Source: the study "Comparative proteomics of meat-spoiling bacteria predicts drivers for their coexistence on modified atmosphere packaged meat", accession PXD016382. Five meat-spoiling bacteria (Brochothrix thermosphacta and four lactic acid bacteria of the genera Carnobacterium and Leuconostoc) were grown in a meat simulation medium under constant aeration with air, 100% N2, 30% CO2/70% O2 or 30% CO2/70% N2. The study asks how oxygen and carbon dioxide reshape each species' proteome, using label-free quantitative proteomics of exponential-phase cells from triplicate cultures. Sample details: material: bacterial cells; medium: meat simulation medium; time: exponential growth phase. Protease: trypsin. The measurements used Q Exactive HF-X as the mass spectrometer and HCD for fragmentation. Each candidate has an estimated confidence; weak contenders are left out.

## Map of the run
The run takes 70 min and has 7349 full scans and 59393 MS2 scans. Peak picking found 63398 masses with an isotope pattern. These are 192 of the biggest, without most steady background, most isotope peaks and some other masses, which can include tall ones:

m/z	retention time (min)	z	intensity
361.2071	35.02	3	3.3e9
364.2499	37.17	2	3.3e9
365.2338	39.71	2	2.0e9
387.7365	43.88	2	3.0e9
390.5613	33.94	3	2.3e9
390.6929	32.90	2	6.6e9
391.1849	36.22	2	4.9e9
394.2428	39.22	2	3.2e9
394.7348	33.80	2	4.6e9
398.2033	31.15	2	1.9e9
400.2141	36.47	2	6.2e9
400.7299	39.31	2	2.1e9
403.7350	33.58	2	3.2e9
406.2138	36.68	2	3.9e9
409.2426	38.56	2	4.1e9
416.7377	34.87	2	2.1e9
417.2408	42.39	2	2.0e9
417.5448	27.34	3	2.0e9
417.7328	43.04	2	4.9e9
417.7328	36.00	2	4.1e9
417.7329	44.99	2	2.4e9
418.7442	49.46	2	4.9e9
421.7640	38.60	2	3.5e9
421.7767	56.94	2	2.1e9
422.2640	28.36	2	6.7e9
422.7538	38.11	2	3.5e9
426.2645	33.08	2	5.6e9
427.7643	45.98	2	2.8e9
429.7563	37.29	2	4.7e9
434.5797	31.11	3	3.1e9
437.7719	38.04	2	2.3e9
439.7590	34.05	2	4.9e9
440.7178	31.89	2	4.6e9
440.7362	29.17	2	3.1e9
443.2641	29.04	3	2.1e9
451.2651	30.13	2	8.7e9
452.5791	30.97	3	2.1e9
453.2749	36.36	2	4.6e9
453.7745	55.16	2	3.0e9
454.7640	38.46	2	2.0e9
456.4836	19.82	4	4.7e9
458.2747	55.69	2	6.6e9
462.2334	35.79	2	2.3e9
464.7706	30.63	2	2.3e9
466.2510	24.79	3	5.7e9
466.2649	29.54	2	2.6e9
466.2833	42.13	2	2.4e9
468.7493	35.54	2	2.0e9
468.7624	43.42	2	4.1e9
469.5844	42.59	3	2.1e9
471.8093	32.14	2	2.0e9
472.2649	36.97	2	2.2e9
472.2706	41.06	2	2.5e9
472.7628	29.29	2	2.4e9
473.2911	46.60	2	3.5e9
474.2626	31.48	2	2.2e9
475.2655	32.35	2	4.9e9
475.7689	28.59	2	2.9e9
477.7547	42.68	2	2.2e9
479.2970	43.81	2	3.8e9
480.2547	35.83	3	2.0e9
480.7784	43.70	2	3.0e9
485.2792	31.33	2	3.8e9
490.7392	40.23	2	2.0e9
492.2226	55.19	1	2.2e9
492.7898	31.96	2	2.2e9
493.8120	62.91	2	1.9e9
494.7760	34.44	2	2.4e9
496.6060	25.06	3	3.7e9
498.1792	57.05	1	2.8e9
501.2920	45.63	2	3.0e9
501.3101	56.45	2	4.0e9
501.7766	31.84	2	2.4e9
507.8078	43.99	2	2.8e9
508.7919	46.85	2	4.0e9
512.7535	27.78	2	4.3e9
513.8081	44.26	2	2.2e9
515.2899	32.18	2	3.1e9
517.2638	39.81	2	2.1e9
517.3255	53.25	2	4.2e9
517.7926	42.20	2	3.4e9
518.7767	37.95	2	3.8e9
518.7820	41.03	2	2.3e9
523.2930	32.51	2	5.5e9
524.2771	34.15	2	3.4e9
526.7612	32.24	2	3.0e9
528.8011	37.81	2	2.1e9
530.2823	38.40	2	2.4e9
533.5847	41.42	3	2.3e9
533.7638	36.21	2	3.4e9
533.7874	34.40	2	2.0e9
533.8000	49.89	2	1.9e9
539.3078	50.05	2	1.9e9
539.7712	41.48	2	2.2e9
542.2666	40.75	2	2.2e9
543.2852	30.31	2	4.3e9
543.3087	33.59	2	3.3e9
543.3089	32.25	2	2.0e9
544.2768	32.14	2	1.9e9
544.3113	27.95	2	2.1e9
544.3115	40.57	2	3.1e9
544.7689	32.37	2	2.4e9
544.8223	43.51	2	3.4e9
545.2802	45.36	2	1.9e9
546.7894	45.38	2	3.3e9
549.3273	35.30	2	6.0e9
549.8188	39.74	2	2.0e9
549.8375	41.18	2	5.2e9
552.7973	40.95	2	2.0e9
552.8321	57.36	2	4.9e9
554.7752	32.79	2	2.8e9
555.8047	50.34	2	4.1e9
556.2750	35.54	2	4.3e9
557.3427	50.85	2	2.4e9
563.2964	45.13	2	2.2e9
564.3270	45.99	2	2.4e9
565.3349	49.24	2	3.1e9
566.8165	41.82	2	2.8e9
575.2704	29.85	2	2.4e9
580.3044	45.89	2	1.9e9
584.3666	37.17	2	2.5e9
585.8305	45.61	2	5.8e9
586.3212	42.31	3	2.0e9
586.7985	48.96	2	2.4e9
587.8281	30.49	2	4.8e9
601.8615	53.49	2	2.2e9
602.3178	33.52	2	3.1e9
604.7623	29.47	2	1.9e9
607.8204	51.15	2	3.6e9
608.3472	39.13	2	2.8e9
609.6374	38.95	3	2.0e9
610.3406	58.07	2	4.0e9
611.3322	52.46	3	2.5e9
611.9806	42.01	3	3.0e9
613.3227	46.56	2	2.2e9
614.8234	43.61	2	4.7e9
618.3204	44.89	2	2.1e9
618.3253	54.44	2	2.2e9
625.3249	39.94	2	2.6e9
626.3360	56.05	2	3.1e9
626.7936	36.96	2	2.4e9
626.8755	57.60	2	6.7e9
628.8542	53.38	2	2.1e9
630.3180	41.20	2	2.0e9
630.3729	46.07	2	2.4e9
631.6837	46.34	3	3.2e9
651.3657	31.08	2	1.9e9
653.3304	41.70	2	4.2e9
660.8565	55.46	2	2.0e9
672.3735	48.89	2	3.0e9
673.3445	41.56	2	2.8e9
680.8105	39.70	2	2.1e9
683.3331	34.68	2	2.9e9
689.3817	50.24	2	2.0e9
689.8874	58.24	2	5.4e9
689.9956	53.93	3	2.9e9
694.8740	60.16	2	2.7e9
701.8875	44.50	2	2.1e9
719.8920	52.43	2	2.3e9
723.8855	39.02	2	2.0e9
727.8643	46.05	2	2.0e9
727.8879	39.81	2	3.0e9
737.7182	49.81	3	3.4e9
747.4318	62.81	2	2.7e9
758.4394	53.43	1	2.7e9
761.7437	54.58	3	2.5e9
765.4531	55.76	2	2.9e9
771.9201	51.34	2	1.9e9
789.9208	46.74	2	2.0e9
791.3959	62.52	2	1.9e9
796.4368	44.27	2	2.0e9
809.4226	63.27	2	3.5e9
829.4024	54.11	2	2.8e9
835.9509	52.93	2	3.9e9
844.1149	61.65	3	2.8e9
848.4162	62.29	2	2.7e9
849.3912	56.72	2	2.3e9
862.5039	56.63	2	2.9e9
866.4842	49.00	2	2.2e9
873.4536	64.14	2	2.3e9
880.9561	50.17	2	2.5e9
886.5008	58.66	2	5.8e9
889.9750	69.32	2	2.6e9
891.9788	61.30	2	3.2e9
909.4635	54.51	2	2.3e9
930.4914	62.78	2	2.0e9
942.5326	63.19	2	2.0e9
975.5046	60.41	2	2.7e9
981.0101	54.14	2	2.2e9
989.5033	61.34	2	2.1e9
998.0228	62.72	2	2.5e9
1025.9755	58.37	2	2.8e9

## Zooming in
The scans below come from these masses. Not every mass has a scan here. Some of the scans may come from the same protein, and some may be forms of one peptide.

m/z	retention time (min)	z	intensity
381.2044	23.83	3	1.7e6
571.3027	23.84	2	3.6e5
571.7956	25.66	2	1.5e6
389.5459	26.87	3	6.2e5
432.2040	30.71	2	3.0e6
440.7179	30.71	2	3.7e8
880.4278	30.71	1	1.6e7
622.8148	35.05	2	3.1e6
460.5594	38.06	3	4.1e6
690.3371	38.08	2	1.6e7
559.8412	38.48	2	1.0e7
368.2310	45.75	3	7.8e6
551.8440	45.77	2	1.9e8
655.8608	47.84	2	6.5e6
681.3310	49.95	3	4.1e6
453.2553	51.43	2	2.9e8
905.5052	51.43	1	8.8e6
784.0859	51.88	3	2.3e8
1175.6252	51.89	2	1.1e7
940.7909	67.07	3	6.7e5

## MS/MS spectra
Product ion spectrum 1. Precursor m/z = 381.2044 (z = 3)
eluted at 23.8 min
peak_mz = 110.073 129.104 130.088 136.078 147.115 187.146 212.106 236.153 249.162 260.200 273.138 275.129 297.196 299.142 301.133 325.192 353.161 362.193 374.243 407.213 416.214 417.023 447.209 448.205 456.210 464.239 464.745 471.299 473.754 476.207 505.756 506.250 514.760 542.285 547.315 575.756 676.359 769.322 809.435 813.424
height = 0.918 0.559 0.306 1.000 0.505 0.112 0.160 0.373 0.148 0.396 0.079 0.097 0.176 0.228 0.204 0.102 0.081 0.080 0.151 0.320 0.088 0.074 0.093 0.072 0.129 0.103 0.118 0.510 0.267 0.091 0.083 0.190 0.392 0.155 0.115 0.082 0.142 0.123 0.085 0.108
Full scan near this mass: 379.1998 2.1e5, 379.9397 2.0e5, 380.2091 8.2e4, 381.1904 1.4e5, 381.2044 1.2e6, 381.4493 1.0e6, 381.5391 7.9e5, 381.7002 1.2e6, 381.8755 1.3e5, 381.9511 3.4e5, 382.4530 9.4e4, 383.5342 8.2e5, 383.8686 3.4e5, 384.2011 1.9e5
Top candidate: LTNHETGEIK
Confidence: almost certain
Close rivals: none in contention
Annotation:
  110.073 H immonium
  129.104 y1-H2O
  130.088 y1-NH3
  147.115 y1
  187.146 a2
  260.200 y2
  353.161 int(TNH)
  407.213 y7^2+
  464.239 y8^2+
  464.745 y8^2+ 13C
  505.756 y9-H2O^2+
  506.250 y9-NH3^2+
  514.760 y9^2+
  547.315 y5
  676.359 y6
  813.424 y7

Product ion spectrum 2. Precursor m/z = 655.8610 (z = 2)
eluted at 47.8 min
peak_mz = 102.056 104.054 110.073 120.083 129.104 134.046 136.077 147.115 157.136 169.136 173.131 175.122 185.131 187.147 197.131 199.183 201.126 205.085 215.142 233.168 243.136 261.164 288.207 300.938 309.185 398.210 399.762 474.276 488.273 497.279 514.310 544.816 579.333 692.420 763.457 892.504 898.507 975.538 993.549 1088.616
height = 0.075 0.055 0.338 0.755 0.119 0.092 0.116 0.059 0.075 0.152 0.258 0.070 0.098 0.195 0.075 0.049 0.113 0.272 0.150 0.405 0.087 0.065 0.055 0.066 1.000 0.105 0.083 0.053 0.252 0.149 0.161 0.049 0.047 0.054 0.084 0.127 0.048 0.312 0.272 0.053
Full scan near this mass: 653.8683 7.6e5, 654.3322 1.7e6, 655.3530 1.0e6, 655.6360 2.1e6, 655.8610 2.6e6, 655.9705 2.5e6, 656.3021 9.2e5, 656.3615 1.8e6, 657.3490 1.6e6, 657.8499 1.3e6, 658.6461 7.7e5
Top candidate: LLNHTLAETLAD
Confidence: almost certain
Close rivals: none in contention
Annotation:
  102.056 E immonium
  110.073 H immonium
  134.046 y1
  199.183 a2
  205.085 y2
  488.273 b9-H2O^2+
  497.279 b9^2+
  544.816 b10-H2O^2+
  579.333 b5
  692.420 b6
  763.457 b7
  892.504 b8
  975.538 b9-H2O
  993.549 b9
  1088.616 b10-H2O

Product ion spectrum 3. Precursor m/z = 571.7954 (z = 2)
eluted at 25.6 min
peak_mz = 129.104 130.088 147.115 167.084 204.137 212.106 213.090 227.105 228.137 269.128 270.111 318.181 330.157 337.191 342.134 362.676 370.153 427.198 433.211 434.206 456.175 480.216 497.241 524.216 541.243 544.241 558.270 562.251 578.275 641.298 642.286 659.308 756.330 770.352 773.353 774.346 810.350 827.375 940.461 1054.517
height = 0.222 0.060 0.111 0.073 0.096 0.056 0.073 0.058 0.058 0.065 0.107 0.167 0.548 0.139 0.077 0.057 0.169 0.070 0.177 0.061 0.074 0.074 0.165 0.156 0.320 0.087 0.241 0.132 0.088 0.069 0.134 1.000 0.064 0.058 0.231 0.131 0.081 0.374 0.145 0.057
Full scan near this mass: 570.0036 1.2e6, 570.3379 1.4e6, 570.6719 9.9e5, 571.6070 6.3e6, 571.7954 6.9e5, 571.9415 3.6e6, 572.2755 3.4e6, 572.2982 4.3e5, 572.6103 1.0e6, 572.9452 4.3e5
Top candidate: LTN[Deamidated]HETGEIK
Confidence: less likely
Close rivals: none in contention
Annotation:
  129.104 y1-H2O
  130.088 y1-NH3
  147.115 y1

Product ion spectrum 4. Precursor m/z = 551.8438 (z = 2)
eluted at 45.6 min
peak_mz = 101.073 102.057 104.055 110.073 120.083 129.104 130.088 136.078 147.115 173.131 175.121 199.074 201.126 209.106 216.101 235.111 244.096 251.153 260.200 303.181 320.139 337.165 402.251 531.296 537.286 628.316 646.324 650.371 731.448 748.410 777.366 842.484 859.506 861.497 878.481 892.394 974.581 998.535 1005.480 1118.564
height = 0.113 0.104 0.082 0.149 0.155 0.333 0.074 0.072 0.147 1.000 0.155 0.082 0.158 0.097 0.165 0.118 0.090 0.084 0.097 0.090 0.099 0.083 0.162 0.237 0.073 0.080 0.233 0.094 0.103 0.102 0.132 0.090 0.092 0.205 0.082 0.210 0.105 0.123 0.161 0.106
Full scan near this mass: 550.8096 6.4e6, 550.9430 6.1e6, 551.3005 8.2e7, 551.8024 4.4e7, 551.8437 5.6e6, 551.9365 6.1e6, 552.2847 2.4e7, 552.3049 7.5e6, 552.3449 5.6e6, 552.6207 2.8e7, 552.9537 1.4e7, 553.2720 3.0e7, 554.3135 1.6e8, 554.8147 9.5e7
Top candidate: KLLMTELVR
Confidence: highly likely
Close rivals: none in contention
Annotation:
  104.055 M immonium
  175.121 y1
  748.410 y6
  861.497 y7
  974.581 y8

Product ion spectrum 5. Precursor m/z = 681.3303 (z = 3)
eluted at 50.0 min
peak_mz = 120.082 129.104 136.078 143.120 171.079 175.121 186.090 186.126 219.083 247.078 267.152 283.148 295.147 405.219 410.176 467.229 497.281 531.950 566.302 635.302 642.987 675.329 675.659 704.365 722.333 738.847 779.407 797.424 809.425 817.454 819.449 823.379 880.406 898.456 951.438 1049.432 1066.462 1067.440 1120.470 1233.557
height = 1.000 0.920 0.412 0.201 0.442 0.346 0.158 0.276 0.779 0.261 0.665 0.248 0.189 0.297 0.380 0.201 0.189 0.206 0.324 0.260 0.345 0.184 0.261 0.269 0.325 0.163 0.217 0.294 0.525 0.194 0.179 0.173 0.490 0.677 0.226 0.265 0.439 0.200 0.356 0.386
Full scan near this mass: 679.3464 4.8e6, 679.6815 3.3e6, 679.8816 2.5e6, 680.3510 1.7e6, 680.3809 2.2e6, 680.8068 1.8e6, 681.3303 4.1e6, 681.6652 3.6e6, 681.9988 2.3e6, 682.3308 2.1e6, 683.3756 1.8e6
Top candidate: DMSDSRVEEALKDVYER
Confidence: almost certain
Close rivals: none in contention
Annotation:
  136.078 Y immonium
  175.121 y1
  219.083 a2
  247.078 b2
  405.219 y6^2+
  467.229 y3
  497.281 y8^2+
  566.302 y4
  642.987 y16^3+
  675.329 precursor-H2O^3+
  675.659 precursor-NH3^3+
  738.847 b13^2+
  797.424 y13^2+
  809.425 y6
  898.456 y15^2+
  1049.432 b9
  1120.470 b10
  1233.557 b11
Further peaks fit a co-eluting peptide: FFDAGTSGGMSGAR [z=2] - b2 295.147, b3 410.176, y7 635.302, y8 722.333, y9 823.379, y10 880.406, y11 951.438

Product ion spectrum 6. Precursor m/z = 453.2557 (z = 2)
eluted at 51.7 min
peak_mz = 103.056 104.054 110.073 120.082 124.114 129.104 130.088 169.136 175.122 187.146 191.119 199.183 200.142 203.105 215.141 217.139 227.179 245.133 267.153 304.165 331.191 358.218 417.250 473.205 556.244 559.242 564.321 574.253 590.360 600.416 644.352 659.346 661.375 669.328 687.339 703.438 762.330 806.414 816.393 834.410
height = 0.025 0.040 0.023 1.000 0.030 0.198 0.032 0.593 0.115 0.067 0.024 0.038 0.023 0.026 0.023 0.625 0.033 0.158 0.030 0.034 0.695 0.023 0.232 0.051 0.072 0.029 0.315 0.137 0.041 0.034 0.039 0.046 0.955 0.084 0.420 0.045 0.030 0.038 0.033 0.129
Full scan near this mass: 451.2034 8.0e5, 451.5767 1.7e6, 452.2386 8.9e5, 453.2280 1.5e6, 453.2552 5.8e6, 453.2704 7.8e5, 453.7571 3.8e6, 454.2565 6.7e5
Top candidate: LMPFLER
Confidence: almost certain
Close rivals: none in contention
Annotation:
  104.054 M immonium
  120.082 F immonium
  175.122 y1
  217.139 a2
  245.133 b2
  304.165 y2
  331.191 y5^2+
  358.218 int(PFL)
  417.250 y3
  564.321 y4
  644.352 y5-NH3
  661.375 y5

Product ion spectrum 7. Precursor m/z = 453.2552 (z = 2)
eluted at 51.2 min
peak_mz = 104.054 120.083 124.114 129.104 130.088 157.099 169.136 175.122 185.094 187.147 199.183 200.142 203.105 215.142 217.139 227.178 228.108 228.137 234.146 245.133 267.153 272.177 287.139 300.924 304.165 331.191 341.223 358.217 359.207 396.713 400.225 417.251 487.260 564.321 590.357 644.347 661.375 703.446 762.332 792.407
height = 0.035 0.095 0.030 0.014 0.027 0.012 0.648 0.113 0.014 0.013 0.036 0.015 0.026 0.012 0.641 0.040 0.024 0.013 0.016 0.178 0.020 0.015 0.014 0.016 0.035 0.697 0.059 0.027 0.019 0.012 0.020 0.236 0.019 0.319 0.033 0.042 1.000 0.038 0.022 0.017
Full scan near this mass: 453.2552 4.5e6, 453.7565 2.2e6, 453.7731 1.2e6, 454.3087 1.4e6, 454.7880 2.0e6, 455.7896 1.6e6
The same precursor as scan 6 and at about the same time. Recurring here: that scan's b2, y1, y2, y3, y4, y5 and y5^2+.
Top candidate: LMPFLER
Confidence: almost certain
Close rivals: none in contention
Annotation:
  104.054 M immonium
  120.083 F immonium
  175.122 y1
  217.139 a2
  245.133 b2
  287.139 y2-NH3
  304.165 y2
  331.191 y5^2+
  358.217 int(PFL)
  396.713 y6^2+
  400.225 y3-NH3
  417.251 y3
  487.260 int(PFLE)
  564.321 y4
  644.347 y5-NH3
  661.375 y5

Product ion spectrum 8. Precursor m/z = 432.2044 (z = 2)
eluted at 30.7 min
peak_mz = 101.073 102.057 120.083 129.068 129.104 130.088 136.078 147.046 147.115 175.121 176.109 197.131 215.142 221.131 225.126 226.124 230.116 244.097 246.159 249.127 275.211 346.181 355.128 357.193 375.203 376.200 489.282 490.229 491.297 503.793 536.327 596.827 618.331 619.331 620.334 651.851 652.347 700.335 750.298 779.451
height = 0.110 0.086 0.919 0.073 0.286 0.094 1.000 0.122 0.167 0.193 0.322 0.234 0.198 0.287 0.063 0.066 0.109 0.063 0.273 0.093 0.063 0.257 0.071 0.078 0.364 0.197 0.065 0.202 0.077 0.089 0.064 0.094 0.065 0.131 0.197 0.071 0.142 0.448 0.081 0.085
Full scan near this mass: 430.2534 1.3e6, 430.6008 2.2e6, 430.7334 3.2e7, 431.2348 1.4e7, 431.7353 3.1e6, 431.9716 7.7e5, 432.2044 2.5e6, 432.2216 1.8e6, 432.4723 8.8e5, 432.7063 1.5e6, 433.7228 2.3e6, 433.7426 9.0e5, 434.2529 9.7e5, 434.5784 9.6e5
Top candidate: YN[Ammonia-loss]IDEAR
Confidence: more likely than not
Close rivals: none in contention
Annotation:
  102.057 E immonium
  136.078 Y immonium
  175.121 y1
  246.159 y2
  346.181 a3
  357.193 y3-H2O
  375.203 y3
  490.229 y4
  700.335 y6

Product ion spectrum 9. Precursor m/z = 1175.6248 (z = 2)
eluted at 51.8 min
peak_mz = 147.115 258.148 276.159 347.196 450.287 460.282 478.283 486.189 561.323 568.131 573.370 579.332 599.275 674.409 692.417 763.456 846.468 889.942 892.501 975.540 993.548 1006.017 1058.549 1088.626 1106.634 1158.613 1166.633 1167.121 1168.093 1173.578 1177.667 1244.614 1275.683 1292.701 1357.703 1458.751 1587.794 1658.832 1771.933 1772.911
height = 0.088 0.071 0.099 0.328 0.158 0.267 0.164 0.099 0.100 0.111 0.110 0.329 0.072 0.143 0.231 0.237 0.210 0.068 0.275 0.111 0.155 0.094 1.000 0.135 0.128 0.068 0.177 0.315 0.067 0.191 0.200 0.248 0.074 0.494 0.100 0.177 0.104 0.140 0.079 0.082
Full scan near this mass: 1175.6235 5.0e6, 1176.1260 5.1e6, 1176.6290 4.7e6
Against scan 2, the neutral mass is about 1039.53 Da heavier. Recurring here: scan 2's b5, b6, b7, b8 and b9. Shifted by that mass: scan 2's y1 to 1173.578 (y11 here), y2 to 1244.614 (y12 here).
Top candidate: LLNHTLAETLADPDSGEIIAEK
Confidence: almost certain
Close rivals: none in contention
Annotation:
  147.115 y1
  258.148 y2-H2O
  276.159 y2
  347.196 y3
  450.287 a4
  460.282 y4
  478.283 b4
  486.189 int(PDSGE)
  561.323 b5-H2O
  573.370 y5
  579.332 b5
  599.275 int(PDSGEI)
  674.409 b6-H2O
  692.417 b6
  763.456 b7
  846.468 y8
  892.501 b8
  975.540 b9-H2O
  993.548 b9
  1058.549 y10
  1088.626 b10-H2O
  1106.634 b10
  1167.121 precursor-NH3^2+
  1173.578 y11
  1177.667 b11
  1244.614 y12
  1275.683 b12-NH3
  1292.701 b12
  1357.703 y13
  1458.751 y14
  1587.794 y15
  1658.832 y16
  1771.933 y17

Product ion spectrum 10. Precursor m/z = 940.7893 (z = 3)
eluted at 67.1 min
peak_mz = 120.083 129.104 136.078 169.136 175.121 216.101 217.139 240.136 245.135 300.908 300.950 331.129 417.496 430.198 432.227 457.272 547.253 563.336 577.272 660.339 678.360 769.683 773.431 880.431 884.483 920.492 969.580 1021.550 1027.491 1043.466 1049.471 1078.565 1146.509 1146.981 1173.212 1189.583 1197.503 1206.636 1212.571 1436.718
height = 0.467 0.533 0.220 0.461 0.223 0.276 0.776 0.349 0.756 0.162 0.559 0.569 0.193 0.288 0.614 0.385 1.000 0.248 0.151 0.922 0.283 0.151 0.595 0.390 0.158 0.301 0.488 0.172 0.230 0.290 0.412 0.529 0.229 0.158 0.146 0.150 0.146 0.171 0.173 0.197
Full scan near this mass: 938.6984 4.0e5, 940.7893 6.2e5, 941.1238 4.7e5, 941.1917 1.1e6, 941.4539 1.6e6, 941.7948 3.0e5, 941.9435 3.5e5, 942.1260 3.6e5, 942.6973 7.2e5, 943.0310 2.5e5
Top candidate: SQDVFFGDFPLMTEQGTFIIN[Deamidated]GAER
Confidence: almost certain
Close rivals: none in contention
Annotation:
  120.083 F immonium
  175.121 y1
  216.101 b2
  217.139 int(LM-CO)
  245.135 int(LM)
  331.129 b3
  430.198 b4
  432.227 y4
  547.253 y5
  577.272 b5
  660.339 y6
  773.431 y7
  920.492 y8
  1021.550 y9
  1043.466 b9
  1078.565 y10
  1189.583 y11-NH3
  1206.636 y11
  1436.718 y13

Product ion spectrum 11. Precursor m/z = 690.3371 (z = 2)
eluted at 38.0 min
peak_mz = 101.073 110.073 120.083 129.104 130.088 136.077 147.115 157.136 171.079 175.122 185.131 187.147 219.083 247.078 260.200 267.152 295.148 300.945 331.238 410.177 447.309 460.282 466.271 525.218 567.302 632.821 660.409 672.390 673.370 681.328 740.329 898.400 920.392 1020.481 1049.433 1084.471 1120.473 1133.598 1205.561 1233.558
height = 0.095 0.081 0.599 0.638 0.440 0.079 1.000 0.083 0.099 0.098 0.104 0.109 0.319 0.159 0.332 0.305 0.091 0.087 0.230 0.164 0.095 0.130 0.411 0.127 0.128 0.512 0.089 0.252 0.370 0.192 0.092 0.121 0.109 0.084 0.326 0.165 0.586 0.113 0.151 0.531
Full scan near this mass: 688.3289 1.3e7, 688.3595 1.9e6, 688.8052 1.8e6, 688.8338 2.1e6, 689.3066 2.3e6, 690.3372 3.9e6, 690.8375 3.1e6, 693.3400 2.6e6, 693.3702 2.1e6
Compared with scan 5, this peptide measures about 662.31 Da lighter. Shared peaks include that scan's b2, b9, b10 and b11. Moved by the same mass, divided by the ion's charge: that scan's y6 to 147.115 (y1 here), y13^2+ to 466.271 (y8^2+ here), y15^2+ to 567.302 (y10^2+ here).
Top candidate: DMSDSRVEEALK
Confidence: almost certain
Close rivals: none in contention
Annotation:
  129.104 y1-H2O
  130.088 y1-NH3
  147.115 y1
  157.136 int(AL-CO)
  185.131 int(AL)
  219.083 a2
  247.078 b2
  260.200 y2
  331.238 y3
  460.282 y4
  466.271 y8^2+
  525.218 b9^2+
  567.302 y10^2+
  632.821 y11^2+
  681.328 precursor-H2O^2+
  920.392 b8
  1049.433 b9
  1120.473 b10
  1133.598 y10
  1205.561 a11
  1233.558 b11

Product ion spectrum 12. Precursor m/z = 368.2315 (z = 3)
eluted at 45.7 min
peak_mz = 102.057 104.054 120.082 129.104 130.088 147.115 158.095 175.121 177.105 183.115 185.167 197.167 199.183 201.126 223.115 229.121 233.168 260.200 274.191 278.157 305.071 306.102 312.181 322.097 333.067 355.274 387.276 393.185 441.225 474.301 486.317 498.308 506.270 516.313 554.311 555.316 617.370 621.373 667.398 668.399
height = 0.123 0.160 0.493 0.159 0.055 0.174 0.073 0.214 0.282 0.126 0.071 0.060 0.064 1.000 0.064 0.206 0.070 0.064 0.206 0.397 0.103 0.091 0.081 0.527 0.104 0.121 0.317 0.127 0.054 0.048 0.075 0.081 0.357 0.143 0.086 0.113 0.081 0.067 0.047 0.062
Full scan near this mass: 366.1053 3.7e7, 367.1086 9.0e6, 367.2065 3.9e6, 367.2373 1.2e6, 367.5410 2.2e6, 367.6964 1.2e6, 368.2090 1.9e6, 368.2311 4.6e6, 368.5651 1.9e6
Top candidate: KLLMTELVR
Confidence: almost certain
Close rivals: none in contention
Annotation:
  102.057 E immonium
  104.054 M immonium
  158.095 y1-NH3
  175.121 y1
  274.191 y2
  355.274 b3
  387.276 y3
  486.317 b4
  498.308 y4-H2O
  617.370 y5

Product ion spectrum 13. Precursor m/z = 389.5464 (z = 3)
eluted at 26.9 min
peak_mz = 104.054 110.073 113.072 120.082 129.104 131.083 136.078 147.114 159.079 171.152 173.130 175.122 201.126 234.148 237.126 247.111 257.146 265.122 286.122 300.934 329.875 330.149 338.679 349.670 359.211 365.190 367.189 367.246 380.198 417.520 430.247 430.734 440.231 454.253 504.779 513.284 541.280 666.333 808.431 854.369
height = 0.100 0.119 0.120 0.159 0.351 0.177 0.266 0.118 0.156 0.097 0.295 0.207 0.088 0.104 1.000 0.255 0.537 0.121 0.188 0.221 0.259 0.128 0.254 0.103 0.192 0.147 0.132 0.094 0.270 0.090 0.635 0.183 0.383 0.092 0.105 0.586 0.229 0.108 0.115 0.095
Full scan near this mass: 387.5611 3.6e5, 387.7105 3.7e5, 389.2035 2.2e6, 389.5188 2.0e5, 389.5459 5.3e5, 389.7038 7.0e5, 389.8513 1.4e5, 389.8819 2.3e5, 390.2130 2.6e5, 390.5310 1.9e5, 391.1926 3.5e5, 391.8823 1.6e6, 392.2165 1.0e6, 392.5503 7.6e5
Top candidate: GTTVDKTVMSK
Confidence: highly likely
Close rivals: none in contention
Annotation:
  104.054 M immonium
  129.104 y1-H2O
  131.083 a2
  147.114 y1
  159.079 b2
  234.148 y2
  365.190 y3
  454.253 y8^2+
  504.779 y9^2+
  808.431 y7

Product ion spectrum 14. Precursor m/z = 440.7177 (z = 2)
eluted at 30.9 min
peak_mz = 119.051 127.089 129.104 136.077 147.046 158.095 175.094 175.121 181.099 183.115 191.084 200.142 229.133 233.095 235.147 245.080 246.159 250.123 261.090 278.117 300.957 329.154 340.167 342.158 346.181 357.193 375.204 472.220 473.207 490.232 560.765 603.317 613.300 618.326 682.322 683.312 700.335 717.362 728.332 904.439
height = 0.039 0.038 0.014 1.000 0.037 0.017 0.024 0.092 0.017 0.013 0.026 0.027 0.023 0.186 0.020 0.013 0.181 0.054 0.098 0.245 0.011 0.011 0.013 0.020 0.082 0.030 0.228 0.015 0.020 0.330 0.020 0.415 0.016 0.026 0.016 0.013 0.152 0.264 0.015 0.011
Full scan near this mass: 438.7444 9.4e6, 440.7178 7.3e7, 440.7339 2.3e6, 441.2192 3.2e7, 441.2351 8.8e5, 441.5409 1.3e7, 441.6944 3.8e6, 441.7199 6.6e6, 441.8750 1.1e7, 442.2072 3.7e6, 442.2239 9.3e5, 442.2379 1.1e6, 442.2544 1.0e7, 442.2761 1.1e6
Top candidate: YNIDEAR
Confidence: almost certain
Close rivals: none in contention
Annotation:
  136.077 Y immonium
  158.095 y1-NH3
  175.121 y1
  229.133 y2-NH3
  245.080 int(DE)
  246.159 y2
  250.123 a2
  261.090 b2-NH3
  278.117 b2
  357.193 y3-H2O
  375.204 y3
  472.220 y4-H2O
  473.207 y4-NH3
  490.232 y4
  603.317 y5
  700.335 y6-NH3
  717.362 y6

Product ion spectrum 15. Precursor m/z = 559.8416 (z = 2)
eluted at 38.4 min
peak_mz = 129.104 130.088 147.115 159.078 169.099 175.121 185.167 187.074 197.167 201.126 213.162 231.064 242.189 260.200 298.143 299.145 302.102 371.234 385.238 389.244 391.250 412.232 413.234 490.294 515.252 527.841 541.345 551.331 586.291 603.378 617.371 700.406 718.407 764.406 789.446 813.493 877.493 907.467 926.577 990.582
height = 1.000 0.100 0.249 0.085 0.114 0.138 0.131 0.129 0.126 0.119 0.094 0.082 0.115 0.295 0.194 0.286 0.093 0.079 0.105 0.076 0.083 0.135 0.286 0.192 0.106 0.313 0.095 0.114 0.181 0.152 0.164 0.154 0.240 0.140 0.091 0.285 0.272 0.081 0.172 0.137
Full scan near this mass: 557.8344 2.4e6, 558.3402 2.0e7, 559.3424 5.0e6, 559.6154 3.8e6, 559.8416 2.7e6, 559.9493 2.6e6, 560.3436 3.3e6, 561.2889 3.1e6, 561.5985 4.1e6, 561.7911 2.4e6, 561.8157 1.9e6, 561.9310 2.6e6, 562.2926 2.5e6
Against scan 4, this peptide measures about 16.00 Da heavier. Recurring here: scan 4's y1. Shifted by that mass: that scan's y6 to 764.406, y7 to 877.493, y8 to 990.582.
Top candidate: KLLM[Oxidation]TELVR
Confidence: almost certain
Close rivals: none in contention
Annotation:
  175.121 y1
  242.189 b2
  527.841 precursor-CH4SO^2+
  551.331 precursor-NH3^2+
  617.371 y5
  700.406 y6-CH4SO
  764.406 y6
  813.493 y7-CH4SO
  877.493 y7
  926.577 y8-CH4SO
  990.582 y8
Further peaks fit a co-eluting peptide: AKEDAAADDADLTELK [z=3] - y1 147.115, y2 260.200, y3 389.244, y4 490.294, b5 515.252, b6 586.291, y5 603.378, y6 718.407, y7 789.446

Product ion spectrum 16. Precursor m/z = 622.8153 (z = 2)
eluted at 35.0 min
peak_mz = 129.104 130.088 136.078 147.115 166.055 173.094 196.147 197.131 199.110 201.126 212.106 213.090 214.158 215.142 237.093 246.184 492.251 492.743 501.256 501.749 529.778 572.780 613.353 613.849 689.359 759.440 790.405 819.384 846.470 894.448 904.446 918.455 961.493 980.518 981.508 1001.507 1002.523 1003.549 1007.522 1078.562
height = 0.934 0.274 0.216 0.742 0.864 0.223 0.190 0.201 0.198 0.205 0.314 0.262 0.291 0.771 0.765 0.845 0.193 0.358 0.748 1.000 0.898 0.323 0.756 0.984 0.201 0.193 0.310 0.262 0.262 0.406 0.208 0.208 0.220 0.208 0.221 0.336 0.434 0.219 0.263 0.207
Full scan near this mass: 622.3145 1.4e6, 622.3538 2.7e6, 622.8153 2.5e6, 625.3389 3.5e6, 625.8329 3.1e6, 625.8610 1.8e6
Top candidate: ADPDSGEIIAEK
Confidence: more likely than not
Close rivals: none in contention
Annotation:
  130.088 y1-NH3
  147.115 y1
  529.778 y10^2+
  846.470 y8
  961.493 y9

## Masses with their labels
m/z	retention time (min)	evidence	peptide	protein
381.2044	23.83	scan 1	LTNHETGEIK	rpoB
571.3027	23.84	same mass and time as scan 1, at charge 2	LTNHETGEIK	rpoB
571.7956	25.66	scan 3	LTN[Deamidated]HETGEIK (only a guess)	rpoB, if the peptide is right
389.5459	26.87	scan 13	GTTVDKTVMSK	rpoB
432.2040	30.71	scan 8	YN[Ammonia-loss]IDEAR (uncertain)	rpoB, if the peptide is right
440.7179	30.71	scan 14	YNIDEAR	rpoB
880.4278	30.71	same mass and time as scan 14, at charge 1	YNIDEAR	rpoB
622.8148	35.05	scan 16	ADPDSGEIIAEK (uncertain)	rpoB, if the peptide is right
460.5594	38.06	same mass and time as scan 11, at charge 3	DMSDSRVEEALK	rpoB
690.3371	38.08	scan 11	DMSDSRVEEALK	rpoB
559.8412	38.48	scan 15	KLLM[Oxidation]TELVR	rpoB
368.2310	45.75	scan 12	KLLMTELVR	rpoB
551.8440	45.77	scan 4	KLLMTELVR	rpoB
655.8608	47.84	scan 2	LLNHTLAETLAD	rpoB
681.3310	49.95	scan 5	DMSDSRVEEALKDVYER	rpoB
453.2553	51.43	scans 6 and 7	LMPFLER	rpoB
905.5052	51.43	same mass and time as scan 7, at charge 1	LMPFLER	rpoB
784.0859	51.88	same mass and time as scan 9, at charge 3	LLNHTLAETLADPDSGEIIAEK	rpoB
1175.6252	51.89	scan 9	LLNHTLAETLADPDSGEIIAEK	rpoB
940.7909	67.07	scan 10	SQDVFFGDFPLMTEQGTFIIN[Deamidated]GAER	rpoB

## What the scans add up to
- Scans 1, 2, 4, 5, 6, 7, 9, 10, 11, 12, 13, 14 and 15: 10 peptides of DNA-directed RNA polymerase subunit beta (rpoB, A0A9Q3SW08). These scans cover residues 76-82, 98-132, 189-197, 229-245 and 291-330 of its 1204 residues. Scans 3, 8 and 16 may belong here too.